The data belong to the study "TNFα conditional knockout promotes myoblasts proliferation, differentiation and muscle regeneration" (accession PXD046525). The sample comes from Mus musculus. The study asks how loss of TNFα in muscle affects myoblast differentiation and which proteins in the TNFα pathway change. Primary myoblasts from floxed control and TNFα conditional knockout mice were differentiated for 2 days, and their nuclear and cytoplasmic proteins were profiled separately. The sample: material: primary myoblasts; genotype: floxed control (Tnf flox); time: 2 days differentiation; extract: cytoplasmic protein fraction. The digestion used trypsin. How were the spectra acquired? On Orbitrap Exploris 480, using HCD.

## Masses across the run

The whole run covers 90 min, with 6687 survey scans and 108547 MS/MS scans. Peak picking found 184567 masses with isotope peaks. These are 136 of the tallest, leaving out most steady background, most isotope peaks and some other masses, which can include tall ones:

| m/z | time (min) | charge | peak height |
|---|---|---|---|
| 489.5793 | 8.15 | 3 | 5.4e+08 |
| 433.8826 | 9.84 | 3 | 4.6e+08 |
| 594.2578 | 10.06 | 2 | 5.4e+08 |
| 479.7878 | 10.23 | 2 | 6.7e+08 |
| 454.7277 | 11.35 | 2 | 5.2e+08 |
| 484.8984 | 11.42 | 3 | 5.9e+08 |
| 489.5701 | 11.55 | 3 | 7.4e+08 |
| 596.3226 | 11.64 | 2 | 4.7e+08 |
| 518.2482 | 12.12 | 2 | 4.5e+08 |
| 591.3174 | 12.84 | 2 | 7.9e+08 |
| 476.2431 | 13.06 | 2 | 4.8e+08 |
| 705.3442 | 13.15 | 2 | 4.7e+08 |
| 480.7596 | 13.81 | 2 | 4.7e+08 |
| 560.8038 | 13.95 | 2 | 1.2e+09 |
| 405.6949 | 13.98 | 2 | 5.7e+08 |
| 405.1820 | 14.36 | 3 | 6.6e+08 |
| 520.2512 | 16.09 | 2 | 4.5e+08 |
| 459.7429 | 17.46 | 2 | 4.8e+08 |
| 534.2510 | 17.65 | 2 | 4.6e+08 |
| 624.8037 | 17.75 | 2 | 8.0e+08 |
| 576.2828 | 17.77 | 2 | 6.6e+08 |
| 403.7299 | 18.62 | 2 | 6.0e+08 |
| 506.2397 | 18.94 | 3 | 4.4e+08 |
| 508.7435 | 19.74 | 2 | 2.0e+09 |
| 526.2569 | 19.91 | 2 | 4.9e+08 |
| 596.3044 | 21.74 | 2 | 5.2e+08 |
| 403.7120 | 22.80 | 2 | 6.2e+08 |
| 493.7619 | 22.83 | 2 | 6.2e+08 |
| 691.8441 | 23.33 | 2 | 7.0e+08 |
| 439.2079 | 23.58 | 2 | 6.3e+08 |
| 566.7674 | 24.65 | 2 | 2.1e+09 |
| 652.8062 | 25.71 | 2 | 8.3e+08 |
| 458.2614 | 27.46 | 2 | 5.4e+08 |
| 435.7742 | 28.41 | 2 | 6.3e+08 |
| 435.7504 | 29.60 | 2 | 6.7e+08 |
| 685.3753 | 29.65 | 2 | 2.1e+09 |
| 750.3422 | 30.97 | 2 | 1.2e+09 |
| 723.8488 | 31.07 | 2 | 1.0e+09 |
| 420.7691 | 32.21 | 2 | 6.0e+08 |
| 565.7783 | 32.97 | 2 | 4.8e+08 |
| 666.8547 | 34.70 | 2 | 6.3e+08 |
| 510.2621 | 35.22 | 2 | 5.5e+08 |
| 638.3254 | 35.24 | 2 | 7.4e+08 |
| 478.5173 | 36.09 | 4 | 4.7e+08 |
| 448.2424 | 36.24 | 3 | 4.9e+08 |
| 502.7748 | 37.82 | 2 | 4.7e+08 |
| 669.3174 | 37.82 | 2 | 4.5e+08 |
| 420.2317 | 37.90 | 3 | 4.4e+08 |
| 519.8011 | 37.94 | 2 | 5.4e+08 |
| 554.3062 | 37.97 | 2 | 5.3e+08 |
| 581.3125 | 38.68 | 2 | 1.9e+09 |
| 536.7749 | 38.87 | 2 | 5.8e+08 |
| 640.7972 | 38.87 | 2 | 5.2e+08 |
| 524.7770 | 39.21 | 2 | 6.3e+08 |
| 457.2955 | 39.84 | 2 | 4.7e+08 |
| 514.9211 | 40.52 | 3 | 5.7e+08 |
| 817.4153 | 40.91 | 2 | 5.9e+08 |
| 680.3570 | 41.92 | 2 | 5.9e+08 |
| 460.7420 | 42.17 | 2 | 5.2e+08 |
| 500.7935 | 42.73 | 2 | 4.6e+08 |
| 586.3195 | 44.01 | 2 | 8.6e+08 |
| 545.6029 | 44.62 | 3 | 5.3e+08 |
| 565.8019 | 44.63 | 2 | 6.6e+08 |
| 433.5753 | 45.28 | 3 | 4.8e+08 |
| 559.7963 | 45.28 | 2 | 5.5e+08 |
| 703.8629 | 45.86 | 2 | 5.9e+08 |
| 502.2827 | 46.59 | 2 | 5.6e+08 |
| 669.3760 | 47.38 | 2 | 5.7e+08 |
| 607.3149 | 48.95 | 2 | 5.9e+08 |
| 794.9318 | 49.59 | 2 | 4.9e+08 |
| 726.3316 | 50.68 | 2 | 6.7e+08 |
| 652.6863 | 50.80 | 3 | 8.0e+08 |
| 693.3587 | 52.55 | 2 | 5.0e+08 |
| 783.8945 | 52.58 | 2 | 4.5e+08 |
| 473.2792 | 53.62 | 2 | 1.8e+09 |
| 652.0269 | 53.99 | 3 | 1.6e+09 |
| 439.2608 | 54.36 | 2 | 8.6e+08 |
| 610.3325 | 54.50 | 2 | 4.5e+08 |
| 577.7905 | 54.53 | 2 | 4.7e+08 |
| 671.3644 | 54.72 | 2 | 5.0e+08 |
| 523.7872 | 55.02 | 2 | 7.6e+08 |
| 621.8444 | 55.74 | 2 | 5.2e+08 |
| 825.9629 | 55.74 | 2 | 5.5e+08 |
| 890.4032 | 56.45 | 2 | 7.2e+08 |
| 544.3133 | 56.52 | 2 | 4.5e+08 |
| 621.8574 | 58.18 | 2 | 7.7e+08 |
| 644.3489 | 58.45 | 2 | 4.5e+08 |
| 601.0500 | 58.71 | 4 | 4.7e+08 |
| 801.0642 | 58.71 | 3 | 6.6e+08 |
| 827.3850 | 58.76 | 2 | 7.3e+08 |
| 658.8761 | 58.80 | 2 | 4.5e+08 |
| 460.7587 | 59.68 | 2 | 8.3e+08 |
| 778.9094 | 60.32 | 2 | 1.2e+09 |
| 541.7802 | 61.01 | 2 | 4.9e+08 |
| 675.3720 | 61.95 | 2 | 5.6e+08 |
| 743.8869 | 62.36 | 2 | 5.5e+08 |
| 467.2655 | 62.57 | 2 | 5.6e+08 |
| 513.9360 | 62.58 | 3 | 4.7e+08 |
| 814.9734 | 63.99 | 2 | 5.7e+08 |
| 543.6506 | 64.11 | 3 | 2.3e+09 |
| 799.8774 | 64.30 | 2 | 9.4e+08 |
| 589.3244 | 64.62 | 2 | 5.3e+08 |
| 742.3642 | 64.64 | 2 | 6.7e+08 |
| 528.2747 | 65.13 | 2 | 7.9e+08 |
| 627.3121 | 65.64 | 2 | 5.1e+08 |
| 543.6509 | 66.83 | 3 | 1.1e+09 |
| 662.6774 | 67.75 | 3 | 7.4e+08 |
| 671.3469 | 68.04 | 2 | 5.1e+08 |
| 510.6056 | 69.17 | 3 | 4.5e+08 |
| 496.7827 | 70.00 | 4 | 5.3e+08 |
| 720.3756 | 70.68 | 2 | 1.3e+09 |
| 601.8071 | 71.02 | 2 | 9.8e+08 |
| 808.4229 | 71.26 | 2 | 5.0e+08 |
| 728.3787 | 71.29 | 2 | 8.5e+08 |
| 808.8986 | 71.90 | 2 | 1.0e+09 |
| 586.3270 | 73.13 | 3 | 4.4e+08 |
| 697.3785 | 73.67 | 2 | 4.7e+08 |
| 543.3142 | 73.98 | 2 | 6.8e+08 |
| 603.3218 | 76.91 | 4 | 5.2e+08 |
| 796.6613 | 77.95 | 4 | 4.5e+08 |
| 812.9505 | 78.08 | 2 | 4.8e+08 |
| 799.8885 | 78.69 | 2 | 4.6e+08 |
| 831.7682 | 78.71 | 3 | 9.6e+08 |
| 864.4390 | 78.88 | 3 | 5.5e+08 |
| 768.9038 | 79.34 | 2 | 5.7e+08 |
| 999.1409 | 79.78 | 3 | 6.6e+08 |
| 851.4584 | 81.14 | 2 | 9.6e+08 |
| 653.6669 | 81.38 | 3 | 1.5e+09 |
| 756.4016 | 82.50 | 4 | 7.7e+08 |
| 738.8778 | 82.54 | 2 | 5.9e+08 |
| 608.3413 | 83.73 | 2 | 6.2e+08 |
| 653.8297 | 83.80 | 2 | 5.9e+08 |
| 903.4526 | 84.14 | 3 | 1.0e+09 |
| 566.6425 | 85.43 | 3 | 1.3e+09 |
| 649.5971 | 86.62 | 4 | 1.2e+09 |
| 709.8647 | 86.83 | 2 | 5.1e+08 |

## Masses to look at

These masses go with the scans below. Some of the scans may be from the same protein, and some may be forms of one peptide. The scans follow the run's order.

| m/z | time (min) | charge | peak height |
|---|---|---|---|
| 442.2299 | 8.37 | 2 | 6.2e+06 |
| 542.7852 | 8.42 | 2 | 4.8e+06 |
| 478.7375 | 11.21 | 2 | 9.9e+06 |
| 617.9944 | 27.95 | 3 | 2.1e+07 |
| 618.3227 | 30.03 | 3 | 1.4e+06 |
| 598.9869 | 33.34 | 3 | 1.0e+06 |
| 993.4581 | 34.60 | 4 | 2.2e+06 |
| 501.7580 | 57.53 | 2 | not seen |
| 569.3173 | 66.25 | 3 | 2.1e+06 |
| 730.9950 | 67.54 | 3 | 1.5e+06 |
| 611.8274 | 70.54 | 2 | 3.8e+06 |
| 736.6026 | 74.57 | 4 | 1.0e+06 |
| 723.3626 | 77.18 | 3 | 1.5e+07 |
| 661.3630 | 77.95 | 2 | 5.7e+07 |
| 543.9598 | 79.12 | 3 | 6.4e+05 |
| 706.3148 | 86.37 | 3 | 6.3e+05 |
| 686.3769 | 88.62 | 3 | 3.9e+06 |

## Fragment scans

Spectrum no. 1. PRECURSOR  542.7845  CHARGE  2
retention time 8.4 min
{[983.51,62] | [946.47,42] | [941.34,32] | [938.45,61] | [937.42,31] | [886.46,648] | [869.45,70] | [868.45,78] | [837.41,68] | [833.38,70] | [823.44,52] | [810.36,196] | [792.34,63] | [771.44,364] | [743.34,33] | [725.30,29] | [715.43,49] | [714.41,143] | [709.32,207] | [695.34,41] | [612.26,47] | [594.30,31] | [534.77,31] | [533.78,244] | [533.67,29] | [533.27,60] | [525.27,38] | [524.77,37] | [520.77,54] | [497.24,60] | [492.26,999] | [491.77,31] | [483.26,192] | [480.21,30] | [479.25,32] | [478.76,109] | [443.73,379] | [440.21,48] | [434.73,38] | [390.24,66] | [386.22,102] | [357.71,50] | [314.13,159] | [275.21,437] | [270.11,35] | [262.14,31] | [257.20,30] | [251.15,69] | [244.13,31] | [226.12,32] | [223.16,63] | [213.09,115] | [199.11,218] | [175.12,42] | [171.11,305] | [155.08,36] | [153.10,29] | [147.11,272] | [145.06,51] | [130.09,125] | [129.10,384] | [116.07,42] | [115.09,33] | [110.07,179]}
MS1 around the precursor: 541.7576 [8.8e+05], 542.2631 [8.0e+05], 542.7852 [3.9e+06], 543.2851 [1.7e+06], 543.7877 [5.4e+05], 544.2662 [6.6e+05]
Assigned peaks: {"147.11": "y1", "275.21": "y2", "390.24": "y3", "714.41": "y6", "357.71": "y6(2+)", "771.44": "y7", "386.22": "y7(2+)", "886.46": "y8", "443.73": "y8(2+)", "983.51": "y9", "492.26": "y9(2+)", "199.11": "b2", "314.13": "b3", "695.34": "b7", "810.36": "b8", "938.45": "b9", "129.10": "y1-18", "130.09": "y1-17", "257.20": "y2-18", "868.45": "y8-18", "434.73": "y8-18(2+)", "483.26": "y9-18(2+)", "171.11": "a2", "533.78": "precursor-18(2+)", "155.08": "int(GP)", "213.09": "int(PN(+0.98))", "244.13": "int(DK)", "270.11": "int(PN(+0.98)G)", "440.21": "int(PNID)"}
Top hit: TPN(+0.98)GPNIDKK
Probability: 99%

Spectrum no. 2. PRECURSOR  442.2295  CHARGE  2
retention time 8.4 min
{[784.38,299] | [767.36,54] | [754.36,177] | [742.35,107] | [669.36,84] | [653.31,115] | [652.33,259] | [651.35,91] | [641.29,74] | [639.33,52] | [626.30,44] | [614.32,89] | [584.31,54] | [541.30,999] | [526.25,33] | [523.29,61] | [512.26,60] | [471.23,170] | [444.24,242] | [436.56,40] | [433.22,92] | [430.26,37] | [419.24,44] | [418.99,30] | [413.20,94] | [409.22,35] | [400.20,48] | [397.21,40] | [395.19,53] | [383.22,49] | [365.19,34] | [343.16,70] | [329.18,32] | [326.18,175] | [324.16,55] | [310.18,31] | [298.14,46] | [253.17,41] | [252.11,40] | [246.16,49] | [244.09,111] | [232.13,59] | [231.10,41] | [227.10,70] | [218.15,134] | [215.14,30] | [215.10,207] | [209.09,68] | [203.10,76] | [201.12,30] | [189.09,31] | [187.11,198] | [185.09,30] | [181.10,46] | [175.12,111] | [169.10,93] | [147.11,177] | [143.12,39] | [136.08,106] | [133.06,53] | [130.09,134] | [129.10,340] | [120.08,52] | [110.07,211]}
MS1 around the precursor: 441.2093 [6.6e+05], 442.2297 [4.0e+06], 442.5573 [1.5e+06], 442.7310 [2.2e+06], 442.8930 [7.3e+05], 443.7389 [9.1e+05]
Assigned peaks: {"147.11": "y1", "218.15": "y2", "444.24": "y4", "541.30": "y5", "669.36": "y6", "784.38": "y7", "215.10": "b2", "129.10": "y1-18", "130.09": "y1-17", "201.12": "y2-17", "329.18": "y3-18", "523.29": "y5-18", "651.35": "y6-18", "652.33": "y6-17", "326.18": "y6-18(2+)", "767.36": "y7-17", "187.11": "a2", "209.09": "int(PE-18)", "227.10": "int(PE)", "244.09": "int(DQ)", "298.14": "int(PEA)", "324.16": "int(PPE)", "395.19": "int(PPEA)"}
Top hit: VDQPPEAK
Probability: 99%
Further peaks fit a co-eluting peptide: RDQALTEEHAR (3+, m/z 442.56): y1 175.12, y2 246.16, b3 400.20, b4 471.23, y4 512.26, b5 584.31, y6 742.35

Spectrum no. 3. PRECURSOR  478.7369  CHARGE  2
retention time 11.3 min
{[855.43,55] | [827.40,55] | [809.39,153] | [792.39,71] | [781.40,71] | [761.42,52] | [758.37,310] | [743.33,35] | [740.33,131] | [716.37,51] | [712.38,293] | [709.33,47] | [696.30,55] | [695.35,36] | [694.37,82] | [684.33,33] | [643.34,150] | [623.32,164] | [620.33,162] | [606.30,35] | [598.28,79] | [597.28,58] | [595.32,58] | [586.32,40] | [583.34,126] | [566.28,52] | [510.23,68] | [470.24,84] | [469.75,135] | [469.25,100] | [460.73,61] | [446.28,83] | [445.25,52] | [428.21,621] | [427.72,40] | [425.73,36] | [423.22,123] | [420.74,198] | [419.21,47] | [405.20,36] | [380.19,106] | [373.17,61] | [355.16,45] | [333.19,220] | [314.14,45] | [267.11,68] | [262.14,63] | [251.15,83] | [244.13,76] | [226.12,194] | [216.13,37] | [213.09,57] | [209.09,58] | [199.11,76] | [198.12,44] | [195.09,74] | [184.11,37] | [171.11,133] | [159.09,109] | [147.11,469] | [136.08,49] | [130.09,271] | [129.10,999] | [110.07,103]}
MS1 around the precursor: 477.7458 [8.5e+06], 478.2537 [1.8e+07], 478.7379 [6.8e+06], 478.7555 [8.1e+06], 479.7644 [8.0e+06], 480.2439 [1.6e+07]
Compared with scan 1, the neutral mass is about 128.10 Da lighter. The peaks in common include scan 1's b2, b3 and y1. Shifted by that mass: that scan's y3 to 262.14 (y2 here), y6 to 586.32 (y5 here), y7 to 643.34 (y6 here), y8 to 758.37 (y7 here), y9 to 855.43 (y8 here).
Assigned peaks: {"147.11": "y1", "262.14": "y2", "586.32": "y5", "643.34": "y6", "758.37": "y7", "855.43": "y8", "428.21": "y8(2+)", "199.11": "b2", "314.14": "b3", "129.10": "y1-18", "130.09": "y1-17", "244.13": "y2-18", "419.21": "y8-18(2+)", "171.11": "a2"}
Top hit: TPN(+0.98)GPNIDK
Probability: 99%

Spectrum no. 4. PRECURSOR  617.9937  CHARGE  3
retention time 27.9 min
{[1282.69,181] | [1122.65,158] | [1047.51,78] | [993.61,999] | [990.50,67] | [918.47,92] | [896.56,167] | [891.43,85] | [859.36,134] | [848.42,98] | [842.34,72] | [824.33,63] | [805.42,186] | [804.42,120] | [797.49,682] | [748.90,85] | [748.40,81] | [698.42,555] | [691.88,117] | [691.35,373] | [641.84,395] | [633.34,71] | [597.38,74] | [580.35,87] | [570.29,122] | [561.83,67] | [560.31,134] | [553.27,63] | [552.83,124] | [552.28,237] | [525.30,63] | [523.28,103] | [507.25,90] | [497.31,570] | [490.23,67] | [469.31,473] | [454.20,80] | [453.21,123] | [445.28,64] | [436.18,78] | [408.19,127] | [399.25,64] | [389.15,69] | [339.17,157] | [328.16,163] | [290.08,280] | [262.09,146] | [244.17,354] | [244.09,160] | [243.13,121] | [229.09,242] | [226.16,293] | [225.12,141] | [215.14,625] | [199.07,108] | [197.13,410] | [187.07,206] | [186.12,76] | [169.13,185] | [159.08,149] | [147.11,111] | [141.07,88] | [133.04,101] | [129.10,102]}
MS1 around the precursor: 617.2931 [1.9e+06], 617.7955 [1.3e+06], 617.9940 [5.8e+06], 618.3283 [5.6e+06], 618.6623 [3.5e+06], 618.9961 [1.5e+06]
Assigned peaks: {"147.11": "y1", "244.17": "y2", "469.31": "y4", "597.38": "y5", "698.42": "y6", "797.49": "y7", "399.25": "y7(2+)", "896.56": "y8", "993.61": "y9", "497.31": "y9(2+)", "1122.65": "y10", "561.83": "y10(2+)", "1282.69": "y11", "641.84": "y11(2+)", "748.40": "y13(2+)", "805.42": "y14(2+)", "243.13": "b2", "570.29": "b5", "859.36": "b7", "129.10": "y1-18", "226.16": "y2-18", "580.35": "y5-17", "552.83": "y10-18(2+)", "225.12": "b2-18", "339.17": "b3-18", "453.21": "b4-18", "454.20": "b4-17", "552.28": "b5-18", "842.34": "b7-17", "215.14": "a2", "169.13": "int(PV-28)", "197.13": "int(PV)", "229.09": "int(NN)", "262.09": "int(C(+57.02)E-28)", "290.08": "int(C(+57.02)E)", "328.16": "int(NNV)", "389.15": "int(VC(+57.02)E)", "133.04": "imm. C(cam)", "748.90": "y13(2+) iso1"}
Top hit: ELNNVC(+57.02)EPVVTQPKPK
Probability: 99%
Further peaks fit a co-eluting peptide: GEENLMDAQVK (2+, m/z 617.29): b2 187.07, y4 445.28, y5 560.31, y7 804.42, y8 918.47, y9 1047.51

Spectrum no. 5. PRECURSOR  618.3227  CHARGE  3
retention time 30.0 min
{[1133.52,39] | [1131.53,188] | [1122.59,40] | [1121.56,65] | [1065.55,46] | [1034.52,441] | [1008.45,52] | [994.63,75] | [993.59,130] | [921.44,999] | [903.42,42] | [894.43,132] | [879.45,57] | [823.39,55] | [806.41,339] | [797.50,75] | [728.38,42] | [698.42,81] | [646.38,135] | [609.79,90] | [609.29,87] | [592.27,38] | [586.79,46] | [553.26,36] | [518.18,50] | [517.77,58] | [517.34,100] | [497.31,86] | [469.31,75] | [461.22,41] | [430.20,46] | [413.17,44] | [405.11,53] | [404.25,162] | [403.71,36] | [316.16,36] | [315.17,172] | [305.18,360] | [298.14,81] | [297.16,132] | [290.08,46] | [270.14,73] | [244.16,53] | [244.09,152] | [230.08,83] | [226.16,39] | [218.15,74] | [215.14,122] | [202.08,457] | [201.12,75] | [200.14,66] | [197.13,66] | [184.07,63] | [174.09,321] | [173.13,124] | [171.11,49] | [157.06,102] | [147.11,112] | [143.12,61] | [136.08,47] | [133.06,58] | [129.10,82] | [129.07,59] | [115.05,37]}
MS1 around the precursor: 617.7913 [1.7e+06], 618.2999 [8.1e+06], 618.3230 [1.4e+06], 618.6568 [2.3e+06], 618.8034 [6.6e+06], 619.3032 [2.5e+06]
Assigned peaks: {"147.11": "y1", "244.16": "y2", "469.31": "y4", "698.42": "y6", "797.50": "y7", "497.31": "y9(2+)", "129.10": "y1-18", "226.16": "y2-18", "553.26": "b5-18", "215.14": "a2"}
Top hit: ELN(+0.98)NVC(+57.02)EPVVTQPKPK
Probability: 40%
Not ruled out: ELNN(+0.98)VC(+57.02)EPVVTQPKPK (confidence 35%); anything else (confidence 25%)

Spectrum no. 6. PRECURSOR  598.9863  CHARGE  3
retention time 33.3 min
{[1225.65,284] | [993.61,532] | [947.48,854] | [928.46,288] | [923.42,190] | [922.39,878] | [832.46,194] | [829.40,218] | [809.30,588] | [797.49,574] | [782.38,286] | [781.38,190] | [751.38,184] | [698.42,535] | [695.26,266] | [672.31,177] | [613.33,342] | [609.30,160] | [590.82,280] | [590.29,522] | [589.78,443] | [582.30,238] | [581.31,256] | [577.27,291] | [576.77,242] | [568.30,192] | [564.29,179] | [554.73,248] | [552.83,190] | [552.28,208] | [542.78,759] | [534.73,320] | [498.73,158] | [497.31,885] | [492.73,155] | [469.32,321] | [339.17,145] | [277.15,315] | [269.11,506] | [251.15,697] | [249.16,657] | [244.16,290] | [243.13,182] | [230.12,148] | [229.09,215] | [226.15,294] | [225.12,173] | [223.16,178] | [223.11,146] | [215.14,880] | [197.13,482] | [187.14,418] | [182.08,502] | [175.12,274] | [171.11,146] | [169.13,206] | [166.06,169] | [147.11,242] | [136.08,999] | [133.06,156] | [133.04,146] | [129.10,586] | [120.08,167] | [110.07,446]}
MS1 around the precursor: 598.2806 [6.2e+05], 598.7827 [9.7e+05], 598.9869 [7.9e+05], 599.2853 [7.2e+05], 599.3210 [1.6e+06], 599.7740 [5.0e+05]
Relative to scan 4, the neutral mass is about 57.02 Da lighter. Recurring here: that scan's b2, y1, y2, y4, y6, y7, y9 and y9(2+). Shifted by that mass, divided by the ion's charge: scan 4's y11 to 1225.65, y11(2+) to 613.33.
Assigned peaks: {"147.11": "y1", "244.16": "y2", "469.32": "y4", "698.42": "y6", "797.49": "y7", "993.61": "y9", "497.31": "y9(2+)", "1225.65": "y11", "613.33": "y11(2+)", "243.13": "b2", "129.10": "y1-18", "226.15": "y2-18", "552.83": "y10-18(2+)", "225.12": "b2-18", "339.17": "b3-18", "552.28": "b5-18", "215.14": "a2"}
Top hit: ELNNVCEPVVTQPKPK
Probability: 99%

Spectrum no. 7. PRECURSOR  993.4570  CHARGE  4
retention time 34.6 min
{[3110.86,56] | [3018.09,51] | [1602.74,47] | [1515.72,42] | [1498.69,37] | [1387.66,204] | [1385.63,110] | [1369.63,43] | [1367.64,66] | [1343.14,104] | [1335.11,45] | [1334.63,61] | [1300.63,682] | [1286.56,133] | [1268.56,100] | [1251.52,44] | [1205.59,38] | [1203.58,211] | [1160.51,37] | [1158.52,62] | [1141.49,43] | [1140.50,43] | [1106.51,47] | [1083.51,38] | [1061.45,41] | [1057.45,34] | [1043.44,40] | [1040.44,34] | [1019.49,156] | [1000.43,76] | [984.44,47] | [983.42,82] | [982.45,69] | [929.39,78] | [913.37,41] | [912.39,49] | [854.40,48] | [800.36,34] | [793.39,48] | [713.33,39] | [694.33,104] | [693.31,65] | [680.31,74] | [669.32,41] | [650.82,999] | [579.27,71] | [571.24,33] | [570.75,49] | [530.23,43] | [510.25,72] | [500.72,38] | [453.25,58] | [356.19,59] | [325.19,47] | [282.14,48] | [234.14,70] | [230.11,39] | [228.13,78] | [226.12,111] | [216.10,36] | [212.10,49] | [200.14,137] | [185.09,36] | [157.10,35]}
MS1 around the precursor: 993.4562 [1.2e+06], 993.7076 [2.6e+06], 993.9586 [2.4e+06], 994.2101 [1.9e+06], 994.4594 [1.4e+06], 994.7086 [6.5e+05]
Assigned peaks: {"234.14": "y2", "579.27": "y5", "680.31": "y6", "793.39": "y7", "1019.49": "y9", "510.25": "y9(2+)", "1106.51": "y10", "1203.58": "y11", "1300.63": "y12", "650.82": "y12(2+)", "1387.66": "y13", "694.33": "y13(2+)", "1515.72": "y14", "1602.74": "y15", "1343.14": "y25(2+)", "228.13": "b2", "356.19": "b3", "713.33": "b6", "800.36": "b7", "929.39": "b8", "1000.43": "b9", "1057.45": "b10", "1158.52": "b11", "1286.56": "b12", "1369.63": "y13-18", "1498.69": "y14-17", "1334.63": "y25-17(2+)", "912.39": "b8-17", "983.42": "b9-17", "1040.44": "b10-17", "1140.50": "b11-18", "1141.49": "b11-17", "1268.56": "b12-18", "200.14": "a2", "157.10": "int(SP-28)", "185.09": "int(SP)", "212.10": "int(TQ-18)", "216.10": "int(SQ)", "226.12": "int(QP)", "230.11": "int(TQ)", "282.14": "int(SPP)", "325.19": "int(PQV)", "453.25": "int(QPQV)", "669.32": "int(PQVQTD)"}
Top hit: NIQQDNSEAGTQPQVQTDGQQTSQSPPSPELTSEESK
Probability: 99%

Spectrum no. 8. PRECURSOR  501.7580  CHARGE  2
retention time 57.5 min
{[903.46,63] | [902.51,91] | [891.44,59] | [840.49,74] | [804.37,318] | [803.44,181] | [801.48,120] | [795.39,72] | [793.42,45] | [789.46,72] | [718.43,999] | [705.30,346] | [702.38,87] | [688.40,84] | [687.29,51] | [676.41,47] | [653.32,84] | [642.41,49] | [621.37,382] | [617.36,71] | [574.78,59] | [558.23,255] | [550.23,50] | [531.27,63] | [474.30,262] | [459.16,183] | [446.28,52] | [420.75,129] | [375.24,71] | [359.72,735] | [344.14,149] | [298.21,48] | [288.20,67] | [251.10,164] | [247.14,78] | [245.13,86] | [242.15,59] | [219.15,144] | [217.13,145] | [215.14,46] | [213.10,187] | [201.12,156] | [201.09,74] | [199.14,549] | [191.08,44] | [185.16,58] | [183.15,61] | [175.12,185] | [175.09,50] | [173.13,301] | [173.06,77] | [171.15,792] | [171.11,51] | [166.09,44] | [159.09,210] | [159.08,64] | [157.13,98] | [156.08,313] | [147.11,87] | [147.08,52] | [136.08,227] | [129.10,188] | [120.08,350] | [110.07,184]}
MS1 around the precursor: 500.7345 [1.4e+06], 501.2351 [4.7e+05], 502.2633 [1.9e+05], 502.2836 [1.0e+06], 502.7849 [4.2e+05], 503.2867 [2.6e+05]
Assigned peaks: {"156.08": "y1", "213.10": "y2", "344.14": "y3", "459.16": "y4", "558.23": "y5", "705.30": "y6", "804.37": "y7", "199.14": "b2", "298.21": "b3", "687.29": "y6-18", "171.15": "a2", "110.07": "imm. H", "120.08": "imm. F"}
Top hit: VVVFVDMGH
Probability: 99%

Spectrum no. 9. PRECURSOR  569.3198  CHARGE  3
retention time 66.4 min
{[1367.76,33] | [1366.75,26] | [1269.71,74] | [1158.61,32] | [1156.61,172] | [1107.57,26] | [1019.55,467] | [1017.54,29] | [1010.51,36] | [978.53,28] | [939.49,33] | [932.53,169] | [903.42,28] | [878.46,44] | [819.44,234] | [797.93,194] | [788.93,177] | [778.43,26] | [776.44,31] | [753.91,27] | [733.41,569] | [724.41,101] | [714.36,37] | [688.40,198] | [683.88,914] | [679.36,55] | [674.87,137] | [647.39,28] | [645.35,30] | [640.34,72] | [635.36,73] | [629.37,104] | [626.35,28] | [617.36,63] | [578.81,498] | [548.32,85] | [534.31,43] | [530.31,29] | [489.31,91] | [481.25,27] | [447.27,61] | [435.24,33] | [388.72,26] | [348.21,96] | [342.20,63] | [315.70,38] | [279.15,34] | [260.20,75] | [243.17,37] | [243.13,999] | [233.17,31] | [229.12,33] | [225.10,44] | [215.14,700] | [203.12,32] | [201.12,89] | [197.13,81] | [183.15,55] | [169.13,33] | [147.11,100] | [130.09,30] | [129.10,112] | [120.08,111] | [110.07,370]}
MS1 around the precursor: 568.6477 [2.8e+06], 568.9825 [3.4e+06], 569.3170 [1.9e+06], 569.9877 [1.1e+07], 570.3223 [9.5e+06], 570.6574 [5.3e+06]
Assigned peaks: no ion series assigned
Top hit: none found

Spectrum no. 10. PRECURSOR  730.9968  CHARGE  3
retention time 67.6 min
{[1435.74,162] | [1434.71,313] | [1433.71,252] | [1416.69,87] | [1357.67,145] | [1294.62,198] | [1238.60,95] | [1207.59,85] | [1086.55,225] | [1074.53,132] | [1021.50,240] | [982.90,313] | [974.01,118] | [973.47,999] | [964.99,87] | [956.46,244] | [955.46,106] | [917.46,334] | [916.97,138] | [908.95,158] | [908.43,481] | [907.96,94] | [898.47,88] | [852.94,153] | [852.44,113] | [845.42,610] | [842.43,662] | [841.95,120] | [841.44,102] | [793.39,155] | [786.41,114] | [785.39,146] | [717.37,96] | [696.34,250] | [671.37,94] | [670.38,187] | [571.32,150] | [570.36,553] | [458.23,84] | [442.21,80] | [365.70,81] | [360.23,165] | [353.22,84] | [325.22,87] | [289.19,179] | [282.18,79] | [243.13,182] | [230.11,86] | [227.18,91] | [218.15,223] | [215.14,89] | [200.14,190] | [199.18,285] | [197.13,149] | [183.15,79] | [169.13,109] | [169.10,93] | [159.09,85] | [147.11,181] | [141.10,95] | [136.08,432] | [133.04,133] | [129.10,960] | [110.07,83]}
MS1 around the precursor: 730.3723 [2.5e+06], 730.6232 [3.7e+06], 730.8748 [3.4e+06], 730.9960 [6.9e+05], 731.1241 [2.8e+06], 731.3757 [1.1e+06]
Assigned peaks: no ion series assigned
Top hit: none found

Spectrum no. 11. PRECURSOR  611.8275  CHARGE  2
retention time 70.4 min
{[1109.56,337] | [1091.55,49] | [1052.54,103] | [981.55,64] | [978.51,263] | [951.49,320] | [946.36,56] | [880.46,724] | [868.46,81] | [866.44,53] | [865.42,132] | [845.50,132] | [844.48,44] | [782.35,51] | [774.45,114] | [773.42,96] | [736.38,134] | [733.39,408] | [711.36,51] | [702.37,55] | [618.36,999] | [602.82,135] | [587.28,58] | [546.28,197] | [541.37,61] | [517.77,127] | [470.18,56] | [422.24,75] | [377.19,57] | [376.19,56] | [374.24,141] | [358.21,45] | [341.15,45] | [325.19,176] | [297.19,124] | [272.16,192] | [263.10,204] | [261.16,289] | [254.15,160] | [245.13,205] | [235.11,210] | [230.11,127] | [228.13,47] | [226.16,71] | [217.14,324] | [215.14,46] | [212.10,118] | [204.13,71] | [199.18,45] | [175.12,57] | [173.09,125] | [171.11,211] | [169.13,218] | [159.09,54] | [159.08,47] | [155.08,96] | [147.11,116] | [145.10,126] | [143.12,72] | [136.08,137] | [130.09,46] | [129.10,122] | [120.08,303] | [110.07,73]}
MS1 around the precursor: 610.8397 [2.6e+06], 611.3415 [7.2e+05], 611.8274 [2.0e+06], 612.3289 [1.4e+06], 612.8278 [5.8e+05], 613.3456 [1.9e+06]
Assigned peaks: {"147.11": "y1", "204.13": "y2", "261.16": "y3", "374.24": "y4", "618.36": "y6", "733.39": "y7", "880.46": "y8", "951.49": "y9", "1052.54": "y10", "1109.56": "y11", "171.11": "b2", "272.16": "b3", "129.10": "y1-18", "130.09": "y1-17", "517.77": "y10-18(2+)", "1091.55": "y11-18", "546.28": "y11-18(2+)", "254.15": "b3-18", "325.19": "b4-18", "587.28": "b6-18", "143.12": "a2", "602.82": "precursor-18(2+)", "145.10": "int(TA-28)", "155.08": "int(TA-18)", "159.08": "int(GT)", "173.09": "int(TA)", "212.10": "int(GTA-18)", "228.13": "int(LGG)", "230.11": "int(GTA)", "235.11": "int(FD-28)", "263.10": "int(FD)", "358.21": "int(PFL)", "120.08": "imm. F"}
Top hit: LGTAFDPFLGGK
Probability: 99%

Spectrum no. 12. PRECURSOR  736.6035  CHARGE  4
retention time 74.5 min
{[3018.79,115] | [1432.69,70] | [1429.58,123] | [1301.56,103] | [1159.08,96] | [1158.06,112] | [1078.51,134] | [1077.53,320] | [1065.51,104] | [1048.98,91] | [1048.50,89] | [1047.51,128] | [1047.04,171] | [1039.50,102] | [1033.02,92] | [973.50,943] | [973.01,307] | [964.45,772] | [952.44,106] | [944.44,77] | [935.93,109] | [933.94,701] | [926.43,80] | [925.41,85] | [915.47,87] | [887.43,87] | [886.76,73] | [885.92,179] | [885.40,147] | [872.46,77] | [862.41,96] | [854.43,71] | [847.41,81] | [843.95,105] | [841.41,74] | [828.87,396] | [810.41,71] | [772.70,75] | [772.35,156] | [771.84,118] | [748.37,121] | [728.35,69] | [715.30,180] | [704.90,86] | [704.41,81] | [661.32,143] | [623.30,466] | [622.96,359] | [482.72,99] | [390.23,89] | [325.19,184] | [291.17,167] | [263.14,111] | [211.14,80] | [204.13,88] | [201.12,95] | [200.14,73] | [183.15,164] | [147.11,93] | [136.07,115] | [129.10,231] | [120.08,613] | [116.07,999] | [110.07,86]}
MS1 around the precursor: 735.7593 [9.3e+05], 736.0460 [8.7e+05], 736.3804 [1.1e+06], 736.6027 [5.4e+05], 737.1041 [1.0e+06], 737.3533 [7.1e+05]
Assigned peaks: {"147.11": "y1", "204.13": "y2", "291.17": "y3", "390.23": "y4", "862.41": "y8", "1429.58": "y12", "715.30": "y12(2+)", "771.84": "y13(2+)", "828.87": "y14(2+)", "885.40": "y15(2+)", "933.94": "y16(2+)", "622.96": "y16(3+)", "661.32": "b6", "748.37": "b7", "964.45": "b9", "482.72": "b9(2+)", "1077.53": "b10", "129.10": "y1-18", "925.41": "y16-17(2+)", "1039.50": "y18-17(2+)", "183.15": "int(LP-28)", "211.14": "int(LP)", "325.19": "int(PLN)", "120.08": "imm. F", "623.30": "y16(3+) iso1", "772.35": "y13(2+) iso1"}
Top hit: KLMSSNSTDLPLNIEC(+57.02)FMNDKDVSGK
Probability: 99%

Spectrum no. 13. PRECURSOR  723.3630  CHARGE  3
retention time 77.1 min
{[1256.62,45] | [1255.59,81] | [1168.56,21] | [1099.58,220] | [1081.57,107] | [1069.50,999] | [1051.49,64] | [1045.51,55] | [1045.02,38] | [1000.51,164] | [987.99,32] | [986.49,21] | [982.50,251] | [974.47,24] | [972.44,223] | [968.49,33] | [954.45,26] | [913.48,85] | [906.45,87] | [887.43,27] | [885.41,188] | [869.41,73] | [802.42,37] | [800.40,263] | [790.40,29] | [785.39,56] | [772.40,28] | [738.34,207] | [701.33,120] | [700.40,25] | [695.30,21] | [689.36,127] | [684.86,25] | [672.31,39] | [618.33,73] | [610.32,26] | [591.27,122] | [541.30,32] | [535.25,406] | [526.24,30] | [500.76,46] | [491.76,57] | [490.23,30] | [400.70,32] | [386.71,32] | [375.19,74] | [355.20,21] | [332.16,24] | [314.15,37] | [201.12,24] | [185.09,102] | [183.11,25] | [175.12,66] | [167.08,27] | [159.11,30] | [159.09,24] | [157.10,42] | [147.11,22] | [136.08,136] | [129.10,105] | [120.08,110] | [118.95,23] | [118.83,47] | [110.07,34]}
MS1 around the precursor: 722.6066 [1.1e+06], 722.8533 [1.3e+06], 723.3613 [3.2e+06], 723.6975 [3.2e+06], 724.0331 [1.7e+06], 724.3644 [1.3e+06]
Assigned peaks: {"175.12": "y1", "490.23": "y4", "591.27": "y5", "738.34": "y6", "885.41": "y7", "972.44": "y8", "1069.50": "y9", "535.25": "y9(2+)", "1168.56": "y10", "1255.59": "y11", "541.30": "b5", "701.33": "b6", "800.40": "b7", "400.70": "b7(2+)", "913.48": "b8", "1000.51": "b9", "500.76": "b9(2+)", "1099.58": "b10", "1051.49": "y9-18", "526.24": "y9-18(2+)", "982.50": "b9-18", "491.76": "b9-18(2+)", "1081.57": "b10-18", "772.40": "a7", "157.10": "int(PS-28)", "167.08": "int(PS-18)", "183.11": "int(VT-18)", "185.09": "int(PS)", "201.12": "int(VT)", "314.15": "int(PSF-18)", "332.16": "int(PSF)", "672.31": "int(PVTDC(+57.02)V)", "120.08": "imm. F"}
Top hit: KPVTDC(+57.02)VISVPSFFTDAER
Probability: 99%

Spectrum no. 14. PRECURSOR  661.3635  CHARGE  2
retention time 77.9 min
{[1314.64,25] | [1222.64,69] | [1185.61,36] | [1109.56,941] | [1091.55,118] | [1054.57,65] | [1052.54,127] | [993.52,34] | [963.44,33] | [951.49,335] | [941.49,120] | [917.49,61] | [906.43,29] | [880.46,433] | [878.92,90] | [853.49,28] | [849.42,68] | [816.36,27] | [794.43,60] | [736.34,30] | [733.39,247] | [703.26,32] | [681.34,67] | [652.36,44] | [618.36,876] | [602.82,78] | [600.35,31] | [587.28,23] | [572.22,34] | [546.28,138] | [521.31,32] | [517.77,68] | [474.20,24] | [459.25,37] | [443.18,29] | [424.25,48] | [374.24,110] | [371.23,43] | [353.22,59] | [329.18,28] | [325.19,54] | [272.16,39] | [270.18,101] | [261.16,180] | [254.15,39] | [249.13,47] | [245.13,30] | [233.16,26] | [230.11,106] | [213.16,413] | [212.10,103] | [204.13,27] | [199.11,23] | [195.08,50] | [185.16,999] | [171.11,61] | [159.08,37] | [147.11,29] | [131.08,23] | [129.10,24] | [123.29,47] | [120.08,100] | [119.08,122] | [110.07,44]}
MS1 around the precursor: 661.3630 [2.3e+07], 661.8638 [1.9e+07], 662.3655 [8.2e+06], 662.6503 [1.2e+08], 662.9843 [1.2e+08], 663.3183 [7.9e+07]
Relative to scan 11, this peptide measures about 99.07 Da heavier. Shared peaks include scan 11's y3, y4, y6, y7, y8, y9, y10 and y11. Shifted by that mass: that scan's b2 to 270.18 (b3 here), b3 to 371.23 (b4 here).
Assigned peaks: {"147.11": "y1", "204.13": "y2", "261.16": "y3", "374.24": "y4", "521.31": "y5", "618.36": "y6", "733.39": "y7", "880.46": "y8", "951.49": "y9", "1052.54": "y10", "1109.56": "y11", "1222.64": "y12", "213.16": "b2", "270.18": "b3", "371.23": "b4", "129.10": "y1-18", "517.77": "y10-18(2+)", "1091.55": "y11-18", "546.28": "y11-18(2+)", "602.82": "y12-18(2+)", "353.22": "b4-18", "424.25": "b5-18", "185.16": "a2", "652.36": "precursor-18(2+)", "131.08": "int(GT-28)", "159.08": "int(GT)", "171.11": "int(LG)", "212.10": "int(GTA-18)", "230.11": "int(GTA)", "245.13": "int(PF)", "120.08": "imm. F"}
Top hit: VLGTAFDPFLGGK
Probability: 99%

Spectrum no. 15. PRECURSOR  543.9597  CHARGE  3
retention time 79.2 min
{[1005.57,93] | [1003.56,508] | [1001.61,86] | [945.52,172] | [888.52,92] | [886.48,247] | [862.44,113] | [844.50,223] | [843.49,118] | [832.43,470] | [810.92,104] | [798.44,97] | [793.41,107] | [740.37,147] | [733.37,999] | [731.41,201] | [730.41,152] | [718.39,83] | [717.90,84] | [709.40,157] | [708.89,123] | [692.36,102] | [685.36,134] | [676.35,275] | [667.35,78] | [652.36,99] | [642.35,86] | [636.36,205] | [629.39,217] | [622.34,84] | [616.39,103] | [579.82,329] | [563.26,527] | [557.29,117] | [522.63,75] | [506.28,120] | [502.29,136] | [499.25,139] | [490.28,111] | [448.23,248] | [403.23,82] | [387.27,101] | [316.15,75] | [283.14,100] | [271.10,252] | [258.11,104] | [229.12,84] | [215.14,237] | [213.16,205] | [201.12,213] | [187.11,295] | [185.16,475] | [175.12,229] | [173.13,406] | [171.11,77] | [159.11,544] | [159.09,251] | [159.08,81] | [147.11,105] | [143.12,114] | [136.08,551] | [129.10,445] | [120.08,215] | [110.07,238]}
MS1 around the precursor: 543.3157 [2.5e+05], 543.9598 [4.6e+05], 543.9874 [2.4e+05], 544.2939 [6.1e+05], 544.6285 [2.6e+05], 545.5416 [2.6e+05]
Assigned peaks: {"175.12": "y1", "448.23": "y3", "563.26": "y4", "676.35": "y5", "733.37": "y6", "832.43": "y7", "945.52": "y8", "187.11": "b2", "557.29": "b6", "685.36": "b7", "798.44": "b8", "667.35": "b7-18", "159.11": "a2", "258.11": "int(DAA)"}
Top hit: SVLDAAQIVGLN(+0.98)C(+57.02)LR
Probability: 99%

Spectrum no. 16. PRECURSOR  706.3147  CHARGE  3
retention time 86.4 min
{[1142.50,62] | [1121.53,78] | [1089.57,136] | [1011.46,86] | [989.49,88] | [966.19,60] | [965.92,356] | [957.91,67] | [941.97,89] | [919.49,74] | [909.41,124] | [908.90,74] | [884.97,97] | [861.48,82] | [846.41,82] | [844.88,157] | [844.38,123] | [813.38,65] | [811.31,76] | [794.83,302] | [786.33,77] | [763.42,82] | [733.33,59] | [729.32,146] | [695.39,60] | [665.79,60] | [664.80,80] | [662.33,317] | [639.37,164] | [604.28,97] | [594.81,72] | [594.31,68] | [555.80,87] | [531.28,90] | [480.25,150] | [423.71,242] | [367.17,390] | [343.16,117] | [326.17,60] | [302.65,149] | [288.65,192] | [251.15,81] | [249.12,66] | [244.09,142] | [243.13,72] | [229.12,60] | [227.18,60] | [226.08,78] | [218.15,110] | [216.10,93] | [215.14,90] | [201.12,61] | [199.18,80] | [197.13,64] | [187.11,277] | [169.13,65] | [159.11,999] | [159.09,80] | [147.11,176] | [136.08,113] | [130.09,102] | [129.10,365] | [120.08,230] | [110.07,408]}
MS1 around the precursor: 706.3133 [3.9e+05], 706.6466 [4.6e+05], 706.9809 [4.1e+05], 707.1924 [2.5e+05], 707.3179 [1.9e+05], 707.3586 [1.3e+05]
Assigned peaks: no ion series assigned
Top hit: no reliable match

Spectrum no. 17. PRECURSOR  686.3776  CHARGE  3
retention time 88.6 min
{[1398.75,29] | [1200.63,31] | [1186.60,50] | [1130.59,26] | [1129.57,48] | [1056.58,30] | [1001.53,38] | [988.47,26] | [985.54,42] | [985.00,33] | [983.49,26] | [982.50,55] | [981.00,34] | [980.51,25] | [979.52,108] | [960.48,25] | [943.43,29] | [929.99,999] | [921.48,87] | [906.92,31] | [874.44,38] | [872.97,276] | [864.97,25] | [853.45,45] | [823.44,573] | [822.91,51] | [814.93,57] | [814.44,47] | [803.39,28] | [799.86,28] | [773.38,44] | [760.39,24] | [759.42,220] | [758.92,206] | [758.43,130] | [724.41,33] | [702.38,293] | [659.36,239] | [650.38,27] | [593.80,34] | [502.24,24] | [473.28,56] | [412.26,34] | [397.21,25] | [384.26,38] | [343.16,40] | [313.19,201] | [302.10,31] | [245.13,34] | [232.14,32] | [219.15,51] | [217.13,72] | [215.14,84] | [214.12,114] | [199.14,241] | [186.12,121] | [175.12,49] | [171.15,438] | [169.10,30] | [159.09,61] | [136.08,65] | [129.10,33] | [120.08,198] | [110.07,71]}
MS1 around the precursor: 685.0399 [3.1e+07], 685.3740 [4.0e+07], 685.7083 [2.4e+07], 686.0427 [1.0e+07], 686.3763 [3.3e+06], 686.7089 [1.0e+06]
Assigned peaks: {"175.12": "y1", "232.14": "y2", "473.28": "y4", "659.36": "y5", "758.43": "y6", "702.38": "y12(2+)", "758.92": "y13(2+)", "823.44": "y14(2+)", "872.97": "y15(2+)", "929.99": "y16(2+)", "979.52": "y17(2+)", "199.14": "b2", "313.19": "b3", "412.26": "b4", "1001.53": "b9", "1186.60": "b11", "1398.75": "b13", "814.44": "y14-18(2+)", "814.93": "y14-17(2+)", "921.48": "y16-17(2+)", "171.15": "a2", "384.26": "a4", "186.12": "int(VN-28)", "214.12": "int(VN)", "343.16": "int(NVE)", "159.09": "imm. W", "759.42": "y13(2+) iso1"}
Top hit: VVNVELPVEANLVWQLGR plus a sodium ion in place of a proton (+21.982 Da), site not determined
Probability: 90%

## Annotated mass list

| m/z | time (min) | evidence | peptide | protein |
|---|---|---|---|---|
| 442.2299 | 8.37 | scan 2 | VDQPPEAK | Hsph1 |
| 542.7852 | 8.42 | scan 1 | TPN(+0.98)GPNIDKK | Hsph1 |
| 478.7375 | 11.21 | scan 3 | TPN(+0.98)GPNIDK | Hsph1 |
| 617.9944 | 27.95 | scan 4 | ELNNVC(+57.02)EPVVTQPKPK | Hsph1 |
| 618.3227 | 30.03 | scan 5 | ELN(+0.98)NVC(+57.02)EPVVTQPKPK (only a guess) | Hsph1, if the peptide is right |
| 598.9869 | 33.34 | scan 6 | ELNNVCEPVVTQPKPK | Hsph1 |
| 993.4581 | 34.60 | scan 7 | NIQQDNSEAGTQPQVQTDGQQTSQSPPSPELTSEESK | Hsph1 |
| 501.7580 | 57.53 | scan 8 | VVVFVDMGH | Hsph1 |
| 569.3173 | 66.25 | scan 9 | not assigned | - |
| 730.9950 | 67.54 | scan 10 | not assigned | - |
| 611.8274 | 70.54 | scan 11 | LGTAFDPFLGGK | Hsph1 |
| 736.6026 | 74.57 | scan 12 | KLMSSNSTDLPLNIEC(+57.02)FMNDKDVSGK | Hsph1 |
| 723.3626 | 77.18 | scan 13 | KPVTDC(+57.02)VISVPSFFTDAER | Hsph1 |
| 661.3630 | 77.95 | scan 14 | VLGTAFDPFLGGK | Hsph1 |
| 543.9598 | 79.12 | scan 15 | SVLDAAQIVGLN(+0.98)C(+57.02)LR | Hsph1 |
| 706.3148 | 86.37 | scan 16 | not assigned | - |
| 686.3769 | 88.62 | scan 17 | VVNVELPVEANLVWQLGR with a sodium ion in place of a proton (+21.982 Da); the site is not settled | Hsph1 |

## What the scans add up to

- Scans 1, 2, 3, 4, 6, 7, 8, 11, 12, 13, 14, 15 and 17: 12 peptides of Heat shock protein 105 kDa (Hsph1, Q61699). These scans cover residues 135-153, 155-169, 197-205, 222-234, 275-300, 531-567, 579-586, 592-609, 792-807 and 816-825 of its 858 residues. Scan 5 may belong here too.